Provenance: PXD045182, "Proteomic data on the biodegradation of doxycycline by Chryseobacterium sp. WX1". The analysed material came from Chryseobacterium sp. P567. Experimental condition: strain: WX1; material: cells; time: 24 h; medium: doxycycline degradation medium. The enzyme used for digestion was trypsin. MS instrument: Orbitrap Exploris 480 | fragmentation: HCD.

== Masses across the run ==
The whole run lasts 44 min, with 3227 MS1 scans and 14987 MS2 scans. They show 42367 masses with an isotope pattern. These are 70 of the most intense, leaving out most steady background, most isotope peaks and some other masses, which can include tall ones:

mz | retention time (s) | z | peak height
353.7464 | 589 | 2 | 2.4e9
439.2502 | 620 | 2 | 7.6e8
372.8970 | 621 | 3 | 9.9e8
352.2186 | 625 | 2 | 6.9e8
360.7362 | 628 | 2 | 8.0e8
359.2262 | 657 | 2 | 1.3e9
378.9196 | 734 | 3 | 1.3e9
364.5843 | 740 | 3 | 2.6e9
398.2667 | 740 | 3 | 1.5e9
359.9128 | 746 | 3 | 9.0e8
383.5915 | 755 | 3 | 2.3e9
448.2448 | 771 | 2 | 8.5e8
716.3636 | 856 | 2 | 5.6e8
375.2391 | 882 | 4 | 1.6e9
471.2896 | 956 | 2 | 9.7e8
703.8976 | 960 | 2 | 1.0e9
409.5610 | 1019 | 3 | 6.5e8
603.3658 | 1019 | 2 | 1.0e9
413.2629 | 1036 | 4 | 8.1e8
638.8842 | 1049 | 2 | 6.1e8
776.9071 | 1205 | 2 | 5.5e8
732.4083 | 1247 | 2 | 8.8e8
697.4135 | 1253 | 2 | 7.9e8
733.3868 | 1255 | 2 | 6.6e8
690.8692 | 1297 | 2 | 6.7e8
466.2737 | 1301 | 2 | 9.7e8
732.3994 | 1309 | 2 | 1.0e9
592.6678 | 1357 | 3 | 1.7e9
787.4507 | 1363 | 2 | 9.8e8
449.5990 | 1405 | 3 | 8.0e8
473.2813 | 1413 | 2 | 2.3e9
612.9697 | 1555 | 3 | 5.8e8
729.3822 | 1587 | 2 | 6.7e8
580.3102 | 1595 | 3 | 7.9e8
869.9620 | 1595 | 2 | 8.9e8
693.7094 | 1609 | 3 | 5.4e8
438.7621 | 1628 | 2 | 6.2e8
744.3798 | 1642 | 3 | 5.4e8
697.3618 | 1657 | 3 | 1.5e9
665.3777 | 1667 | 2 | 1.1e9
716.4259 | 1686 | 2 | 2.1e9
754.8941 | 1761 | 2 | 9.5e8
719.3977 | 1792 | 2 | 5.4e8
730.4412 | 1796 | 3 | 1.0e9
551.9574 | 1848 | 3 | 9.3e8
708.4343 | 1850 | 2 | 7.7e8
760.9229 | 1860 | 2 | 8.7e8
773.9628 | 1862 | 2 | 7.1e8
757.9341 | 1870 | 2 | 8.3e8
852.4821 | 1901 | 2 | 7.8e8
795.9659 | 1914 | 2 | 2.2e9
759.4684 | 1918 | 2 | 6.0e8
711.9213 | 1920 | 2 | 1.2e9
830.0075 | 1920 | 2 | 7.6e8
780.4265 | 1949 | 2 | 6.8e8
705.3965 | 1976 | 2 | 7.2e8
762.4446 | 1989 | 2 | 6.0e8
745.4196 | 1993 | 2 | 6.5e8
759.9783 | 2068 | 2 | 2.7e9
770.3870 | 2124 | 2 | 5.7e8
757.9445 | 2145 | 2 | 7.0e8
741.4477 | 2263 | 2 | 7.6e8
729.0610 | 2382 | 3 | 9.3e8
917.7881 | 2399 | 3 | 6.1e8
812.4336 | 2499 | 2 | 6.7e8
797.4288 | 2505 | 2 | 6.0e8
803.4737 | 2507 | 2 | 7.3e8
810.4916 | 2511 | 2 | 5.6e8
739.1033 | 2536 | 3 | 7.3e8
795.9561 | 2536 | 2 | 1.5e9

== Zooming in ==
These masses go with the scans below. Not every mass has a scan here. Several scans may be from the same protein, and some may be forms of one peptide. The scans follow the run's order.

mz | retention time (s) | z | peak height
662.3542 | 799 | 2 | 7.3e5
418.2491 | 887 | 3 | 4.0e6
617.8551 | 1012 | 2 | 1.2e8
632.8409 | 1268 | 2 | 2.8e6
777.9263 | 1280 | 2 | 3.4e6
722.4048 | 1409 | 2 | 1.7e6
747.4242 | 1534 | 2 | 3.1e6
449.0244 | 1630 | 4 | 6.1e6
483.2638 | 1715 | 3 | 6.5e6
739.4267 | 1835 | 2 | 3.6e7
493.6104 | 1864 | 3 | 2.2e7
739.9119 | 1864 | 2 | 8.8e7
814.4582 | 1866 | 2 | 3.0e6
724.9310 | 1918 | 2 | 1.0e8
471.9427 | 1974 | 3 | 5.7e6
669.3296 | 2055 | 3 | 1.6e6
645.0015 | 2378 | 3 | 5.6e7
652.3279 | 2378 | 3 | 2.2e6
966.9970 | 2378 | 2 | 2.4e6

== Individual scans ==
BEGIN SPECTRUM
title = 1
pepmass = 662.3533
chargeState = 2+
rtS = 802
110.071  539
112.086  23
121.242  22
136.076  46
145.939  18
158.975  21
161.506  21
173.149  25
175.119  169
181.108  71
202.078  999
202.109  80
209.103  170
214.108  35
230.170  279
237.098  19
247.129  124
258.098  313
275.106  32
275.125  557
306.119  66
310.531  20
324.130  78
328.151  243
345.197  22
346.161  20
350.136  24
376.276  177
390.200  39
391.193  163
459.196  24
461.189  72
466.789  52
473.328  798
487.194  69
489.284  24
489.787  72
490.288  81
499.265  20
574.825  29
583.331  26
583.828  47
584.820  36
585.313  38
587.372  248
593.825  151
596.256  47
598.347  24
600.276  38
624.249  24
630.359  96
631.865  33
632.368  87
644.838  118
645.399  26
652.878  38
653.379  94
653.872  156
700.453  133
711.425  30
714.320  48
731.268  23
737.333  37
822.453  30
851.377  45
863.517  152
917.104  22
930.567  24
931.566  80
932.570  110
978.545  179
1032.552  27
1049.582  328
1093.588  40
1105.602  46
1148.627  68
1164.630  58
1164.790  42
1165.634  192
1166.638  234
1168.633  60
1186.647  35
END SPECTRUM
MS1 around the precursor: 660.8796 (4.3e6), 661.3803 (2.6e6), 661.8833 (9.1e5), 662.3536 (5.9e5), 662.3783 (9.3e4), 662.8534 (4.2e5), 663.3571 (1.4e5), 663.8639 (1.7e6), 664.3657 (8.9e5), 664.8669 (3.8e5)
Interpretation: HHADYLNPK(+229.16) (near certain)
Explained peaks:
mz,ion
110.071,imm H
136.076,imm Y
181.108,HA-CO internal
209.103,HA internal
230.170,cleaved tag
247.129,a2
275.125,b2
324.130,HAD internal
328.151,b3-H2O
346.161,b3
350.136,ADY internal
376.276,y1
461.189,b4
473.328,y2
487.194,HADY internal
584.820,y8-H2O(2+)
585.313,y8-NH3(2+)
587.372,y3
593.825,y8(2+)
596.256,a5
624.249,b5
700.453,y4
737.333,b6
851.377,b7
863.517,y5
978.545,y6
1032.552,y7-NH3
1049.582,y7
1168.633,y8-H2O
1186.647,y8

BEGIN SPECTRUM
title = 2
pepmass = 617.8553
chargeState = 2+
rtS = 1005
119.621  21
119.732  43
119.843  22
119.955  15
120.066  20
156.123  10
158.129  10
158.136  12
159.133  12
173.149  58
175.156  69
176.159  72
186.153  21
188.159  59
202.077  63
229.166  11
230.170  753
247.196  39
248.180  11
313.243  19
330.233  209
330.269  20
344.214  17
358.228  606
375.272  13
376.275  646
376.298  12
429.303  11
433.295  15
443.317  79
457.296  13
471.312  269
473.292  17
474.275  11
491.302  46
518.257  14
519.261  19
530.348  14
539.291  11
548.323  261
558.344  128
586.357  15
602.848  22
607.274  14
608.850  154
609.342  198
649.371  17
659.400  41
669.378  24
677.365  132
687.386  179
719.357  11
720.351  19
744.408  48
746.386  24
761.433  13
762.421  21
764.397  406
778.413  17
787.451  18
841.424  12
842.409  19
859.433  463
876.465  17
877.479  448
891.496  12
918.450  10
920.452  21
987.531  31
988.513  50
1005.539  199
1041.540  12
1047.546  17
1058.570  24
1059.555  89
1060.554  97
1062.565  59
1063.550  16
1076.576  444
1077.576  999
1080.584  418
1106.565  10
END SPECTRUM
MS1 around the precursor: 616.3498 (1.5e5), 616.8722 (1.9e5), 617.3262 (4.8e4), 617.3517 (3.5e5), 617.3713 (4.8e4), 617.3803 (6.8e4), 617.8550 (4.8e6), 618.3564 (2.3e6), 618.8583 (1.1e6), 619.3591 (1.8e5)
Interpretation: (+229.16)-QLSEGDK(+229.16) (near certain)
Explained peaks:
mz,ion
230.170,cleaved tag
330.233,a1
358.228,b1
376.275,y1
443.317,a2
471.312,b2
473.292,y2-H2O
474.275,y2-NH3
491.302,y2
530.348,a3
548.323,y3
558.344,b3
608.850,parent-H2O(2+)
609.342,parent-NH3(2+)
669.378,b4-H2O
677.365,y4
687.386,b4
744.408,b5
746.386,y5-H2O
764.397,y5
841.424,b6-H2O
842.409,b6-NH3
859.433,b6
877.479,y6

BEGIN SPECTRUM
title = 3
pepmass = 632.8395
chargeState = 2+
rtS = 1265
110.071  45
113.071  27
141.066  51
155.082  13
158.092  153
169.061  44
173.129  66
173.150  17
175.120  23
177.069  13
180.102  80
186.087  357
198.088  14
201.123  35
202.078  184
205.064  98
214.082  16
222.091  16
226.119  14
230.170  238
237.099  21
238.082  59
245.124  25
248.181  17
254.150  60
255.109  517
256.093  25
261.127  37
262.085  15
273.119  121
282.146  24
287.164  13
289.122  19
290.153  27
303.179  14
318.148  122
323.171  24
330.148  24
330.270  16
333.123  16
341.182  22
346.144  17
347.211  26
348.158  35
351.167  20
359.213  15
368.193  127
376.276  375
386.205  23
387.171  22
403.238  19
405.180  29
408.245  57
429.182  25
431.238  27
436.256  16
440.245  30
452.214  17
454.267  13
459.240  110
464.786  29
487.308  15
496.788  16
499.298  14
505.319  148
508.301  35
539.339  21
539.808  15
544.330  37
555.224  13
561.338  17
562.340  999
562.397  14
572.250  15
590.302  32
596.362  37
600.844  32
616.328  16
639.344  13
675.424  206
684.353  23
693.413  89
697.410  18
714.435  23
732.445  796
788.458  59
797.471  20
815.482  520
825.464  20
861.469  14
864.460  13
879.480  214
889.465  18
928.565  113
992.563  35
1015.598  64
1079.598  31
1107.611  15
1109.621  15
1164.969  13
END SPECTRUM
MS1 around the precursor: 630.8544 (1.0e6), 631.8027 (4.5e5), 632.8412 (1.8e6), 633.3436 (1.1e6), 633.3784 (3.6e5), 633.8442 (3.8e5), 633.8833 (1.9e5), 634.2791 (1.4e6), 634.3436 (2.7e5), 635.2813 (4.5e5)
Interpretation: NASIM(+15.99)GLGEK(+229.16) (near certain)
Explained peaks:
mz,ion
158.092,a2
169.061,b2-NH3
173.129,SI-CO internal
177.069,M(+15.99)G-CO internal
186.087,b2
201.123,SI internal
205.064,M(+15.99)G internal
230.170,cleaved tag
245.124,a3
255.109,b3-H2O
256.093,b3-NH3
261.127,IM(+15.99) internal
273.119,b3
318.148,IM(+15.99)G internal
330.148,SIM(+15.99)-H2O internal
348.158,SIM(+15.99) internal
368.193,b4-H2O
376.276,y1
386.205,b4
405.180,SIM(+15.99)G internal
408.245,y6-CH4SO(2+)
431.238,y6-H2O(2+)
440.245,y6(2+)
464.786,y7-CH4SO(2+)
487.308,y2-H2O
496.788,y7(2+)
505.319,y2
544.330,y3-H2O
562.340,y3
572.250,b6-H2O
600.844,parent-CH4SO(2+)
639.344,b7-CH4SO
675.424,y4
714.435,y5-H2O
732.445,y5
815.482,y6-CH4SO
861.469,y6-H2O
879.480,y6
928.565,y7-CH4SO
992.563,y7
1015.598,y8-CH4SO
1079.598,y8

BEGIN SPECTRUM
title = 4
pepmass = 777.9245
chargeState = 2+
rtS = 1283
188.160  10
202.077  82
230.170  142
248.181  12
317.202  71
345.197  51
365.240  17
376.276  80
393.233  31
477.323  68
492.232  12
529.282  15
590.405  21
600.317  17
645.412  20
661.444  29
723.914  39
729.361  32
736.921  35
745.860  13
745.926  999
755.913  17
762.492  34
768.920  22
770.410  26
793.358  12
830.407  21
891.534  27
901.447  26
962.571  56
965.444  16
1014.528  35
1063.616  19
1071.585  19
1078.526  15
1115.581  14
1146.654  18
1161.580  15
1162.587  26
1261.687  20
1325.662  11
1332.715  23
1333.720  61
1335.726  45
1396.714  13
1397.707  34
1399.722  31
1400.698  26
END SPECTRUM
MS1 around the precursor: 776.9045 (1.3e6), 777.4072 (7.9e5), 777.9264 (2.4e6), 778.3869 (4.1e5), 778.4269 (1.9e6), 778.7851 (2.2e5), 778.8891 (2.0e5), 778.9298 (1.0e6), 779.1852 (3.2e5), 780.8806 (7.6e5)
Interpretation: (+229.16)-DM(+15.99)TAETAITK(+229.16) (near certain)
Explained peaks:
mz,ion
230.170,cleaved tag
317.202,a1
345.197,b1
376.276,y1
477.323,y2
492.232,b2
529.282,b3-CH4SO
590.405,y3
600.317,b4-CH4SO
661.444,y4
729.361,b5-CH4SO
745.926,parent-CH4SO(2+)
762.492,y5
768.920,parent-H2O(2+)
793.358,b5
830.407,b6-CH4SO
891.534,y6
901.447,b7-CH4SO
962.571,y7
965.444,b7
1014.528,b8-CH4SO
1063.616,y8
1078.526,b8
1115.581,b9-CH4SO
1146.654,y9-CH4SO

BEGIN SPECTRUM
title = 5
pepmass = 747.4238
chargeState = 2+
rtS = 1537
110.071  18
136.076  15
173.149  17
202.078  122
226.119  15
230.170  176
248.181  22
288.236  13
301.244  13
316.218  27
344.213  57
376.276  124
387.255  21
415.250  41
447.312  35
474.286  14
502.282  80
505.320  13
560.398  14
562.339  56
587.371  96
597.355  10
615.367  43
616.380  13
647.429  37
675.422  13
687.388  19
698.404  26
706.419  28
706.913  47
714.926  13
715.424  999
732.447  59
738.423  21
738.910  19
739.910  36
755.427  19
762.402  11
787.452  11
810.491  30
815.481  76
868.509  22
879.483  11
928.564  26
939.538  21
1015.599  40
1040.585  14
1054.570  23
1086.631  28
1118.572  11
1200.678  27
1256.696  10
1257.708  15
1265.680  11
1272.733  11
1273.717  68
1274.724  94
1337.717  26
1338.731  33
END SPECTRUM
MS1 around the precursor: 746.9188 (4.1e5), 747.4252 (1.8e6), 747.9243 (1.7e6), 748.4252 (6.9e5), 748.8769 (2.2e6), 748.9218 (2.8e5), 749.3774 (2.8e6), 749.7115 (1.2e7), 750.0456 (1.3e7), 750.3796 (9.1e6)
Compared with scan 3, this peptide measures about 229.17 Da heavier. Recurring here: scan 3's y1, y2, y3, y4, y5 and y6. Shifted by that mass: scan 3's b2 to 415.250, b3 to 502.282, b4 to 615.367.
Interpretation: (+229.16)-NASIM(+15.99)GLGEK(+229.16) (near certain)
Explained peaks:
mz,ion
230.170,cleaved tag
316.218,a1
344.213,b1
376.276,y1
387.255,a2
415.250,b2
474.286,a3
502.282,b3
505.320,y2
562.339,y3
587.371,a4
597.355,b4-H2O
615.367,b4
675.422,y4
698.404,b5-CH4SO
715.424,y5-NH3
732.447,y5
738.423,parent-H2O(2+)
738.910,parent-NH3(2+)
755.427,b6-CH4SO
762.402,b5
815.481,y6-CH4SO
868.509,b7-CH4SO
879.483,y6
928.564,y7-CH4SO
1015.599,y8-CH4SO
1054.570,b9-CH4SO
1086.631,y9-CH4SO
1118.572,b9

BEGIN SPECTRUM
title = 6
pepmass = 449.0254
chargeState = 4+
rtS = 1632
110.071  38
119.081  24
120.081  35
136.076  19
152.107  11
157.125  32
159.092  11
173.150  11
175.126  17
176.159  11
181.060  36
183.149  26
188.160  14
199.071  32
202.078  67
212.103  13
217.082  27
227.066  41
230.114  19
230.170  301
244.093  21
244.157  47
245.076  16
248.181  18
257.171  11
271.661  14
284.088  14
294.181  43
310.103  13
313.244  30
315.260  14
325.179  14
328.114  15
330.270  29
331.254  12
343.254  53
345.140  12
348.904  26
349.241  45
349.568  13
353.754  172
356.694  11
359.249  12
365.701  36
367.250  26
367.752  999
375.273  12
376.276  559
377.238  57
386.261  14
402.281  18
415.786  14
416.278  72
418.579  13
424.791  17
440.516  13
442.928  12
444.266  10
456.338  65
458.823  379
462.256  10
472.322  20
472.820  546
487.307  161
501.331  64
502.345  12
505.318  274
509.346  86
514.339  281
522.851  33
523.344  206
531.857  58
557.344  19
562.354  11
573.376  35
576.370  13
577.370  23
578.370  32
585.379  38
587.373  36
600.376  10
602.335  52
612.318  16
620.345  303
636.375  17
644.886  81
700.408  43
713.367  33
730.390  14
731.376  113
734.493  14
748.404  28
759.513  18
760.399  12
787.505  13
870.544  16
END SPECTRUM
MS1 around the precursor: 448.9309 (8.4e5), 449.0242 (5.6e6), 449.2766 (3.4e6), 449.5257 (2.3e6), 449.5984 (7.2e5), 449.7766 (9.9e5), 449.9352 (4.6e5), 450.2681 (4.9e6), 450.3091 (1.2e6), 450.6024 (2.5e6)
Interpretation: (+229.16)-FK(+229.16)PLTQDEK(+229.16) (near certain)
Explained peaks:
mz,ion
120.081,imm F
212.103,TQ-H2O internal
217.082,DE-CO internal
227.066,DE-H2O internal
230.114,TQ internal
230.170,cleaved tag
244.093,QD internal
244.157,y2-H2O(2+)
245.076,DE internal
345.140,TQD internal
349.241,a1
359.249,y1-NH3
365.701,y4-H2O(2+)
367.752,b2(2+)
376.276,y1
377.238,b1
416.278,b3(2+)
472.820,b4(2+)
487.307,y2-H2O
505.318,y2
514.339,b5-H2O(2+)
523.344,b5(2+)
578.370,b6-H2O(2+)
587.373,b6(2+)
602.335,y3-H2O
620.345,y3
636.375,b7-NH3(2+)
644.886,b7(2+)
700.408,b8-H2O(2+)
730.390,y4-H2O
731.376,y4-NH3
734.493,b2
748.404,y4

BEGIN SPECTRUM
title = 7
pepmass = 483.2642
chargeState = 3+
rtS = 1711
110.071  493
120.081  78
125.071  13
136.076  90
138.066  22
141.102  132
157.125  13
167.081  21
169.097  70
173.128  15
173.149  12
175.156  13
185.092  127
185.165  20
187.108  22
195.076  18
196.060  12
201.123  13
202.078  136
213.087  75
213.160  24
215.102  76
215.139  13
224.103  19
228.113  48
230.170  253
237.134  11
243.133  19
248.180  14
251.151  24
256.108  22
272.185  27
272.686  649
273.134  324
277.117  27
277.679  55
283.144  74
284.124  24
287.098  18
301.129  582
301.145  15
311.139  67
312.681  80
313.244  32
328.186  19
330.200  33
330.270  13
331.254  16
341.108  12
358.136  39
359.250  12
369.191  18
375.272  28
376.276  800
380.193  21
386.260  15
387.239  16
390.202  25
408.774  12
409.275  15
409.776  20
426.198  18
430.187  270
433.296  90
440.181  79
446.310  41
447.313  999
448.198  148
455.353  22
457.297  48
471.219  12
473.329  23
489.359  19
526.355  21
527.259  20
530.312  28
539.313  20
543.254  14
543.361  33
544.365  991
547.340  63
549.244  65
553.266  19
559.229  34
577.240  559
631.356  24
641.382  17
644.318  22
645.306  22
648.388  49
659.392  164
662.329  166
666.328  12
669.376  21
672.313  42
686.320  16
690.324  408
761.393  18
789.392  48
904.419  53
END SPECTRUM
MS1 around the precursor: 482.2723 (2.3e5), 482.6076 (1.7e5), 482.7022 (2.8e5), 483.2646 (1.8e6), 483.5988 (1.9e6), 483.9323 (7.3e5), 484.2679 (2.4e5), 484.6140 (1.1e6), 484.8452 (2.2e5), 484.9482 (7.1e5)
Interpretation: HYFELVDPAK(+229.16) (near certain)
Explained peaks:
mz,ion
110.071,imm H
120.081,imm F
136.076,imm Y
141.102,PA-CO internal
169.097,PA internal
185.092,DP-CO internal
185.165,LV-CO internal
187.108,VD-CO internal
213.087,DP internal
213.160,LV internal
215.102,VD internal
215.139,EL-CO internal
230.170,cleaved tag
243.133,EL internal
272.686,y3(2+)
273.134,a2
277.117,FE internal
283.144,YF-CO internal
284.124,DPA internal
301.129,b2
311.139,YF internal
328.186,LVD internal
330.200,y4(2+)
359.250,y1-NH3
376.276,y1
390.202,FEL internal
430.187,b3-H2O
440.181,YFE internal
447.313,y2
448.198,b3
526.355,y3-H2O
544.365,y3
549.244,a4
553.266,YFEL internal
559.229,b4-H2O
577.240,b4
641.382,y4-H2O
659.392,y4
662.329,a5
672.313,b5-H2O
690.324,b5
761.393,a6
789.392,b6
904.419,b7

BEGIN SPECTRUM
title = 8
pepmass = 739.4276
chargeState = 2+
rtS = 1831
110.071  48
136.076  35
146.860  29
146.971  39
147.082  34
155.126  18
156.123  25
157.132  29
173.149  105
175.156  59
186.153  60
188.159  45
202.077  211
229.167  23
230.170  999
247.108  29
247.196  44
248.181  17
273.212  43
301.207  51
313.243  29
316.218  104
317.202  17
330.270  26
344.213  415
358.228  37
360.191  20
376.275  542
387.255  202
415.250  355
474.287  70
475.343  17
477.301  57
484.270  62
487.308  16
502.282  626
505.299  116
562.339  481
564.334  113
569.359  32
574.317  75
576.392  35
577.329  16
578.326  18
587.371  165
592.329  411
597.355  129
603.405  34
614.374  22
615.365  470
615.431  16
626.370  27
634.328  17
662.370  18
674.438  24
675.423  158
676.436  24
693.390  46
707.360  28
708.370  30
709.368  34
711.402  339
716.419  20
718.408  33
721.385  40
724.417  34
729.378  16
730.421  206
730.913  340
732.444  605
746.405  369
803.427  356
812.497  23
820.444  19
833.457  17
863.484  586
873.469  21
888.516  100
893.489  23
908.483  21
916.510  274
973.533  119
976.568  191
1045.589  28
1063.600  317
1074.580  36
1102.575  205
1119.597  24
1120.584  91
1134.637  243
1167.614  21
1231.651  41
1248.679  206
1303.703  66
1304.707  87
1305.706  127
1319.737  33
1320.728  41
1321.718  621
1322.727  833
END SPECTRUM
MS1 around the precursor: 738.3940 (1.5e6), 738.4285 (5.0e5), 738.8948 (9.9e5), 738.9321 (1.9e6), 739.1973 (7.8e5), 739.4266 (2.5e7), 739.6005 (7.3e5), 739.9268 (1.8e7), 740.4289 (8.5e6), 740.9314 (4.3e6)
Against scan 5, the neutral mass is about 15.99 Da lighter. Recurring here: that scan's b1, b2, b3, b4, y1, y3, y4 and y5. Moved by the same mass: scan 5's b5 to 746.405, b9 to 1102.575, y6 to 863.484.
Interpretation: (+229.16)-NASIMGLGEK(+229.16) (near certain)
Explained peaks:
mz,ion
230.170,cleaved tag
316.218,a1
344.213,b1
376.275,y1
387.255,a2
415.250,b2
474.287,a3
484.270,b3-H2O
487.308,y2-H2O
502.282,b3
562.339,y3
587.371,a4
597.355,b4-H2O
615.365,b4
675.423,y4
718.408,a5
729.378,b5-NH3
730.421,parent-H2O(2+)
730.913,parent-NH3(2+)
732.444,y5
746.405,b5
803.427,b6
863.484,y6
888.516,a7
916.510,b7
973.533,b8
976.568,y7
1045.589,y8-H2O
1063.600,y8
1074.580,a9
1102.575,b9
1134.637,y9

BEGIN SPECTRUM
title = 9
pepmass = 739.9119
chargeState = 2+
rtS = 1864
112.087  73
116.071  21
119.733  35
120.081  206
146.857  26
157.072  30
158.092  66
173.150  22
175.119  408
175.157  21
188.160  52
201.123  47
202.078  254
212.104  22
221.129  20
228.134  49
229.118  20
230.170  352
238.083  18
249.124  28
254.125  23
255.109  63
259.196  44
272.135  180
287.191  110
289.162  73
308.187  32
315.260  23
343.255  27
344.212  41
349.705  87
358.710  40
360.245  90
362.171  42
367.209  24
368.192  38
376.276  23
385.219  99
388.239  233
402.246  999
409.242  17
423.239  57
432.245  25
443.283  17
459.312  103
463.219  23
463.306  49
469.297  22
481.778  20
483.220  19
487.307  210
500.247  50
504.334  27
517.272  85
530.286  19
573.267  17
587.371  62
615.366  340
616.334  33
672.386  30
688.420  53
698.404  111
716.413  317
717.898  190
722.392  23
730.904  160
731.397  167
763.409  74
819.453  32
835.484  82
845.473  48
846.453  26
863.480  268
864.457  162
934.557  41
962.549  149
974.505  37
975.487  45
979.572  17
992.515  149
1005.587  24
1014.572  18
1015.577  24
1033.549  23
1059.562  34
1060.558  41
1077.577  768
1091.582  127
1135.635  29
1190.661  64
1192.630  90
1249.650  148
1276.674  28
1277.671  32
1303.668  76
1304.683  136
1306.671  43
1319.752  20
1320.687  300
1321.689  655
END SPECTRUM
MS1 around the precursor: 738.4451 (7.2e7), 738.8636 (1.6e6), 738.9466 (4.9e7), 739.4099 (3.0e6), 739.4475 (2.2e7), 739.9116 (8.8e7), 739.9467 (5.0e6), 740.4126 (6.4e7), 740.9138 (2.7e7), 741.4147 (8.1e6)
Interpretation: (+229.16)-GTVQTFVDLNR (near certain)
Explained peaks:
mz,ion
112.087,imm R-NH3
120.081,imm F
158.092,y1-NH3
175.119,y1
201.123,TV internal
221.129,TF-CO internal
228.134,VQ internal
229.118,DL internal
230.170,cleaved tag
249.124,TF internal
259.196,a1
272.135,y2-NH3
287.191,b1
289.162,y2
360.245,a2
362.171,FVD internal
385.219,y3-NH3
388.239,b2
402.246,y3
459.312,a3
463.219,TFVD internal
469.297,b3-H2O
487.307,b3
500.247,y4-NH3
517.272,y4
587.371,a4
615.366,b4
688.420,a5
698.404,b5-H2O
716.413,b5
730.904,parent-H2O(2+)
731.397,parent-NH3(2+)
763.409,y6
835.484,a6
845.473,b6-H2O
846.453,b6-NH3
863.480,b6
864.457,y7
934.557,a7
962.549,b7
974.505,y8-H2O
975.487,y8-NH3
992.515,y8
1059.562,b8-H2O
1060.558,b8-NH3
1077.577,b8
1091.582,y9
1190.661,b9
1192.630,y10

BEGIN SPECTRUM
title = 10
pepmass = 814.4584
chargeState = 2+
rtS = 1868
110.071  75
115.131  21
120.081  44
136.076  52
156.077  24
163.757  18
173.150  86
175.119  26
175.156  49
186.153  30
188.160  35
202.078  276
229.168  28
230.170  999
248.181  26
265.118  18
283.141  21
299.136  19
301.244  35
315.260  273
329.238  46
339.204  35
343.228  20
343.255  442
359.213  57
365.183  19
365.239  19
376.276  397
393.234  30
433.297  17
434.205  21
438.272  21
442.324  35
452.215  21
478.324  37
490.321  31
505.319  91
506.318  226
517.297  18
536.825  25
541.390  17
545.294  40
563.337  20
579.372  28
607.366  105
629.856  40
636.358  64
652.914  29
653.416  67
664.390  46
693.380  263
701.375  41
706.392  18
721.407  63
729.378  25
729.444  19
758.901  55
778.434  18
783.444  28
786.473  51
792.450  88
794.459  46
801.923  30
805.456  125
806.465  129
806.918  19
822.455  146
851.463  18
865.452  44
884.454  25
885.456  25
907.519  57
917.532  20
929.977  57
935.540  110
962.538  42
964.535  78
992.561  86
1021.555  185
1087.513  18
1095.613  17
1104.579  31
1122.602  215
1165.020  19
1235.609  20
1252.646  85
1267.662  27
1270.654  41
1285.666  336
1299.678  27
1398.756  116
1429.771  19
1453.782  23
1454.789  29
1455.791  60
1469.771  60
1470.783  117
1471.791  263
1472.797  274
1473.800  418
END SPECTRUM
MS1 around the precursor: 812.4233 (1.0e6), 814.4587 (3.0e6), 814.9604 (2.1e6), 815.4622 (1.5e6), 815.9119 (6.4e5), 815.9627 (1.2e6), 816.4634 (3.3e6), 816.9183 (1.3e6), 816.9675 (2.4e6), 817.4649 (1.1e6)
Interpretation: (+229.16)-IYTGGTIGMEK(+229.16) (near certain)
Explained peaks:
mz,ion
136.076,imm Y
230.170,cleaved tag
265.118,YT internal
315.260,a1
343.255,b1
376.276,y1
478.324,a2
505.319,y2
506.318,b2
579.372,a3
607.366,b3
636.358,y3
664.390,b4
693.380,y4
721.407,b5
794.459,a6
805.456,parent-H2O(2+)
806.465,y5
822.455,b6
907.519,y6
917.532,b7-H2O
935.540,b7
964.535,y7
992.561,b8
1021.555,y8
1122.602,y9
1252.646,b10
1267.662,y10-H2O
1285.666,y10

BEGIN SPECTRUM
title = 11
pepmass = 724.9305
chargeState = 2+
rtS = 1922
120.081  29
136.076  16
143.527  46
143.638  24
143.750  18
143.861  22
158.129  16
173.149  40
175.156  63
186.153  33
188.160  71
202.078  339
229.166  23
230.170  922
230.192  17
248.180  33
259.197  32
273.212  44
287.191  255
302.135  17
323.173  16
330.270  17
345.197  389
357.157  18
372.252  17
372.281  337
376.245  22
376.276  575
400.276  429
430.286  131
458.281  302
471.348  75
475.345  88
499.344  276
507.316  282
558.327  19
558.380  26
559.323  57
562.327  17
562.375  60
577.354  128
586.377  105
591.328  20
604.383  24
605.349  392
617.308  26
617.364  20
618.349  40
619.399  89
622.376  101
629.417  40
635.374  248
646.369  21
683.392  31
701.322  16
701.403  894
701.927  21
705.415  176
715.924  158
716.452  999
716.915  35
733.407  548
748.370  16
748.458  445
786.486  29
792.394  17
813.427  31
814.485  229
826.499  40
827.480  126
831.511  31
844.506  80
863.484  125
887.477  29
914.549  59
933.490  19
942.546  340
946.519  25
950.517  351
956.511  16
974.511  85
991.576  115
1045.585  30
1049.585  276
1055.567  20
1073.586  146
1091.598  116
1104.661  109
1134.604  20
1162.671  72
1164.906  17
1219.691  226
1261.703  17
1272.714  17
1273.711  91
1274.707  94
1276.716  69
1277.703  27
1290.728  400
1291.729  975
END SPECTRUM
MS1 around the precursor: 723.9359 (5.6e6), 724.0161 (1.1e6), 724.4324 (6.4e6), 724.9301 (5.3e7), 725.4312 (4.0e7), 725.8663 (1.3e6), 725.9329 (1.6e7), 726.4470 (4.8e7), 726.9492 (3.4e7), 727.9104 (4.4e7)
Interpretation: (+229.16)-GIVSDIQMK(+229.16) (near certain)
Explained peaks:
mz,ion
230.170,cleaved tag
259.197,a1
287.191,b1
302.135,VSD internal
372.281,a2
376.276,y1
400.276,b2
471.348,a3
499.344,b3
507.316,y2
558.380,a4
586.377,b4
617.364,y3-H2O
618.349,y3-NH3
635.374,y3
683.392,b5-H2O
701.403,b5
715.924,parent-H2O(2+)
748.458,y4
814.485,b6
863.484,y5
914.549,a7
933.490,y6-NH3
942.546,b7
950.517,y6
1045.585,a8
1049.585,y7
1055.567,b8-H2O
1073.586,b8
1162.671,y8

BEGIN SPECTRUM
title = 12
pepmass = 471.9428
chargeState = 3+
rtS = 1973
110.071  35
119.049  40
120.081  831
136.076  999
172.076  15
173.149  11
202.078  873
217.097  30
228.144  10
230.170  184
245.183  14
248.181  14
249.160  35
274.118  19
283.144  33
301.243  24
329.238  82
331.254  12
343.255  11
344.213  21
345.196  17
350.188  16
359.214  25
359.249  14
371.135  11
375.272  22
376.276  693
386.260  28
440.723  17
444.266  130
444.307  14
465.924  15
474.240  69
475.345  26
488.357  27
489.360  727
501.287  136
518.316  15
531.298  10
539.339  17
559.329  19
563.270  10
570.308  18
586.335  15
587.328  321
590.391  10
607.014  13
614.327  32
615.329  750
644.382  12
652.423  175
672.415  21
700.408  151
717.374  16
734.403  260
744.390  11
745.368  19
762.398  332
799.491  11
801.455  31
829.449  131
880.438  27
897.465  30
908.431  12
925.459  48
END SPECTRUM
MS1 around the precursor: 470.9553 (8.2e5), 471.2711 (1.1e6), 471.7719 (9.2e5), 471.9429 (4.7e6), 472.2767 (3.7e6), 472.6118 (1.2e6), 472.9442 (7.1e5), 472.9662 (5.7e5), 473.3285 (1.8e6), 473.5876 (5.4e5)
Interpretation: (+229.16)-VDGNFYLK(+229.16) (near certain)
Explained peaks:
mz,ion
120.081,imm F
136.076,imm Y
230.170,cleaved tag
245.183,y2(2+)
301.243,a1
329.238,b1
359.249,y1-NH3
376.276,y1
444.266,b2
489.360,y2
501.287,b3
615.329,b4
652.423,y3
734.403,a5
744.390,b5-H2O
745.368,b5-NH3
762.398,b5
799.491,y4
897.465,a6
908.431,b6-NH3
925.459,b6

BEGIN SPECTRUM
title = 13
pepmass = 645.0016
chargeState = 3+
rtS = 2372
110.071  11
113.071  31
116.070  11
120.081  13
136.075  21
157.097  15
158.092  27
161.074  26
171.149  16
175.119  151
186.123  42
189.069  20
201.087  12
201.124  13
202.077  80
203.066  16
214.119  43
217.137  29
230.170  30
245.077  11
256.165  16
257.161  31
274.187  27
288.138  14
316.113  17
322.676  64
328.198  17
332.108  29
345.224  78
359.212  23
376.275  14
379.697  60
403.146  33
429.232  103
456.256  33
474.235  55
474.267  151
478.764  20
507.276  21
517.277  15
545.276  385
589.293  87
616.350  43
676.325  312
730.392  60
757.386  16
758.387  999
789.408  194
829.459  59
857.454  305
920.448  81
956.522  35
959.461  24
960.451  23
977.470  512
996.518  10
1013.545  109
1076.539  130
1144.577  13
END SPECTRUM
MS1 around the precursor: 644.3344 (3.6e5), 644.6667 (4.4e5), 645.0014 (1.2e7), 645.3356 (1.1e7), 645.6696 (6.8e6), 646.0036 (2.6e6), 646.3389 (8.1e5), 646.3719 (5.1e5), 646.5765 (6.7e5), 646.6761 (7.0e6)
Interpretation: (+229.16)-EDAVNVVGMLSDEAVR (near certain)
Explained peaks:
mz,ion
157.097,VG internal
158.092,y1-NH3
161.074,GM-CO internal
175.119,y1
186.123,VN-CO internal
189.069,GM internal
201.087,EA internal
201.124,LS internal
203.066,SD internal
214.119,VN internal
230.170,cleaved tag
245.077,DE internal
256.165,VVG internal
257.161,y2-NH3
274.187,y2
288.138,VGM internal
316.113,DEA internal
328.198,y3-NH3
332.108,SDE internal
345.224,y3
359.212,b1
403.146,SDEA internal
456.256,y4-H2O
474.235,b2
474.267,y4
517.277,a3
545.276,b3
589.293,y5
676.325,y6
730.392,a5
758.387,b5
789.408,y7
829.459,a6
857.454,b6
920.448,y8
956.522,b7
959.461,y9-H2O
960.451,y9-NH3
977.470,y9
996.518,b8-NH3
1013.545,b8
1076.539,y10
1144.577,b9

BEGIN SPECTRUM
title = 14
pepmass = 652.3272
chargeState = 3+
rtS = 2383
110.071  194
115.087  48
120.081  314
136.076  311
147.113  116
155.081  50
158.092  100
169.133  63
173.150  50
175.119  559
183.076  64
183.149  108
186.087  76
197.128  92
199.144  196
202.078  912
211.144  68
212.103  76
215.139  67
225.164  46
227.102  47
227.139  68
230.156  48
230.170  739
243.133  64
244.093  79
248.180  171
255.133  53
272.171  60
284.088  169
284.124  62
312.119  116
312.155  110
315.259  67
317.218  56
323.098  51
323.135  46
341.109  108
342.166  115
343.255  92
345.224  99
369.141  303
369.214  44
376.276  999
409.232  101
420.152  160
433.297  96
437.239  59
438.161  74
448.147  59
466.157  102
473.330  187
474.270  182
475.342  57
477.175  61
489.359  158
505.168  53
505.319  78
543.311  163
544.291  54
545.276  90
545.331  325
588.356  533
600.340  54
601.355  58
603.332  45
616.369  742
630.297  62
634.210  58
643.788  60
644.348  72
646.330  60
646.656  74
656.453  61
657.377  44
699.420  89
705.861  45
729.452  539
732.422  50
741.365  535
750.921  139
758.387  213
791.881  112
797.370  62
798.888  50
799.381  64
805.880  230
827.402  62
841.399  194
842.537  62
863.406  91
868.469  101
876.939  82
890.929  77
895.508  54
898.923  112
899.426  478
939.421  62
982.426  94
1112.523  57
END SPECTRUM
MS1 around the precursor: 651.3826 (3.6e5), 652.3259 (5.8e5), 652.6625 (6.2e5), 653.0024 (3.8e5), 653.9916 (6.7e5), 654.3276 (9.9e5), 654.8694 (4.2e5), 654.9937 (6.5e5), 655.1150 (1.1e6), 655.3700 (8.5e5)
Interpretation: (+229.16)-EDAVNVVGMLSDEAVR with a sodium ion in place of a proton (+21.982 Da); the site is not settled (toss-up)
Explained peaks:
mz,ion
158.092,y1-NH3
175.119,y1
230.170,cleaved tag
345.224,y3
474.270,y4
545.276,b3
644.348,b4
646.330,parent-H2O(3+)
646.656,parent-NH3(3+)
705.861,y13(2+)
741.365,y14(2+)
758.387,b5
798.888,y15(2+)
982.426,y9-NH3

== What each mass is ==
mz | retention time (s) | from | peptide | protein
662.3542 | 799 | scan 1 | HHADYLNPK(+229.16) | Decarboxylase (A0A411DMT8)
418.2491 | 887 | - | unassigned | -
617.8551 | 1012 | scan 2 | (+229.16)-QLSEGDK(+229.16) | Tail-specific protease (A0A411DS04)
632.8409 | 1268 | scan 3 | NASIM(+15.99)GLGEK(+229.16) | Decarboxylase (A0A411DMT8)
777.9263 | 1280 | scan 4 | (+229.16)-DM(+15.99)TAETAITK(+229.16) | Asparaginase (A0AAD0YYX1)
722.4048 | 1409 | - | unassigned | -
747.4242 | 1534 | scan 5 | (+229.16)-NASIM(+15.99)GLGEK(+229.16) | Decarboxylase (A0A411DMT8)
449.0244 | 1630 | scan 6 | (+229.16)-FK(+229.16)PLTQDEK(+229.16) | Tail-specific protease (A0A411DS04)
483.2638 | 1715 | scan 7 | HYFELVDPAK(+229.16) | Tail-specific protease (A0A411DS04)
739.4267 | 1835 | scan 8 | (+229.16)-NASIMGLGEK(+229.16) | Decarboxylase (A0A411DMT8)
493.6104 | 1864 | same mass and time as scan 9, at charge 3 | (+229.16)-GTVQTFVDLNR | Tail-specific protease (A0A411DS04)
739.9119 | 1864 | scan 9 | (+229.16)-GTVQTFVDLNR | Tail-specific protease (A0A411DS04)
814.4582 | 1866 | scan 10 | (+229.16)-IYTGGTIGMEK(+229.16) | Asparaginase (A0AAD0YYX1)
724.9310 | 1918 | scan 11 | (+229.16)-GIVSDIQMK(+229.16) | Tail-specific protease (A0A411DS04)
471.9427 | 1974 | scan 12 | (+229.16)-VDGNFYLK(+229.16) | Decarboxylase (A0A411DMT8)
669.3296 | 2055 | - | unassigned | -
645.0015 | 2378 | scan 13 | (+229.16)-EDAVNVVGMLSDEAVR | Tail-specific protease (A0A411DS04)
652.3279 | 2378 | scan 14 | (+229.16)-EDAVNVVGMLSDEAVR, carrying a sodium ion in place of a proton (+21.982 Da) at an undetermined site (only a guess) | Tail-specific protease (A0A411DS04), if the peptide is right
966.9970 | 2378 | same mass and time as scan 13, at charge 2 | (+229.16)-EDAVNVVGMLSDEAVR | Tail-specific protease (A0A411DS04)

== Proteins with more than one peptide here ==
- Scans 1, 3, 5, 8 and 12: 3 peptides of Decarboxylase (EU348_10550, A0A411DMT8, Chryseobacterium indologenes). These scans cover residues 220-229, 352-360 and 470-477 of its 508 residues.
- Scans 2, 6, 7, 9, 11 and 13: 6 peptides of Tail-specific protease (EU348_19075, A0A411DS04, Chryseobacterium indologenes). These scans cover residues 65-74, 198-206, 298-304, 314-329, 510-520 and 550-558 of its 709 residues. Scan 14 may belong here too.
- Scans 4 and 10: 2 peptides of Asparaginase (EG352_19910, A0AAD0YYX1, Chryseobacterium indologenes). These scans cover residues 8-18 and 301-310 of its 342 residues.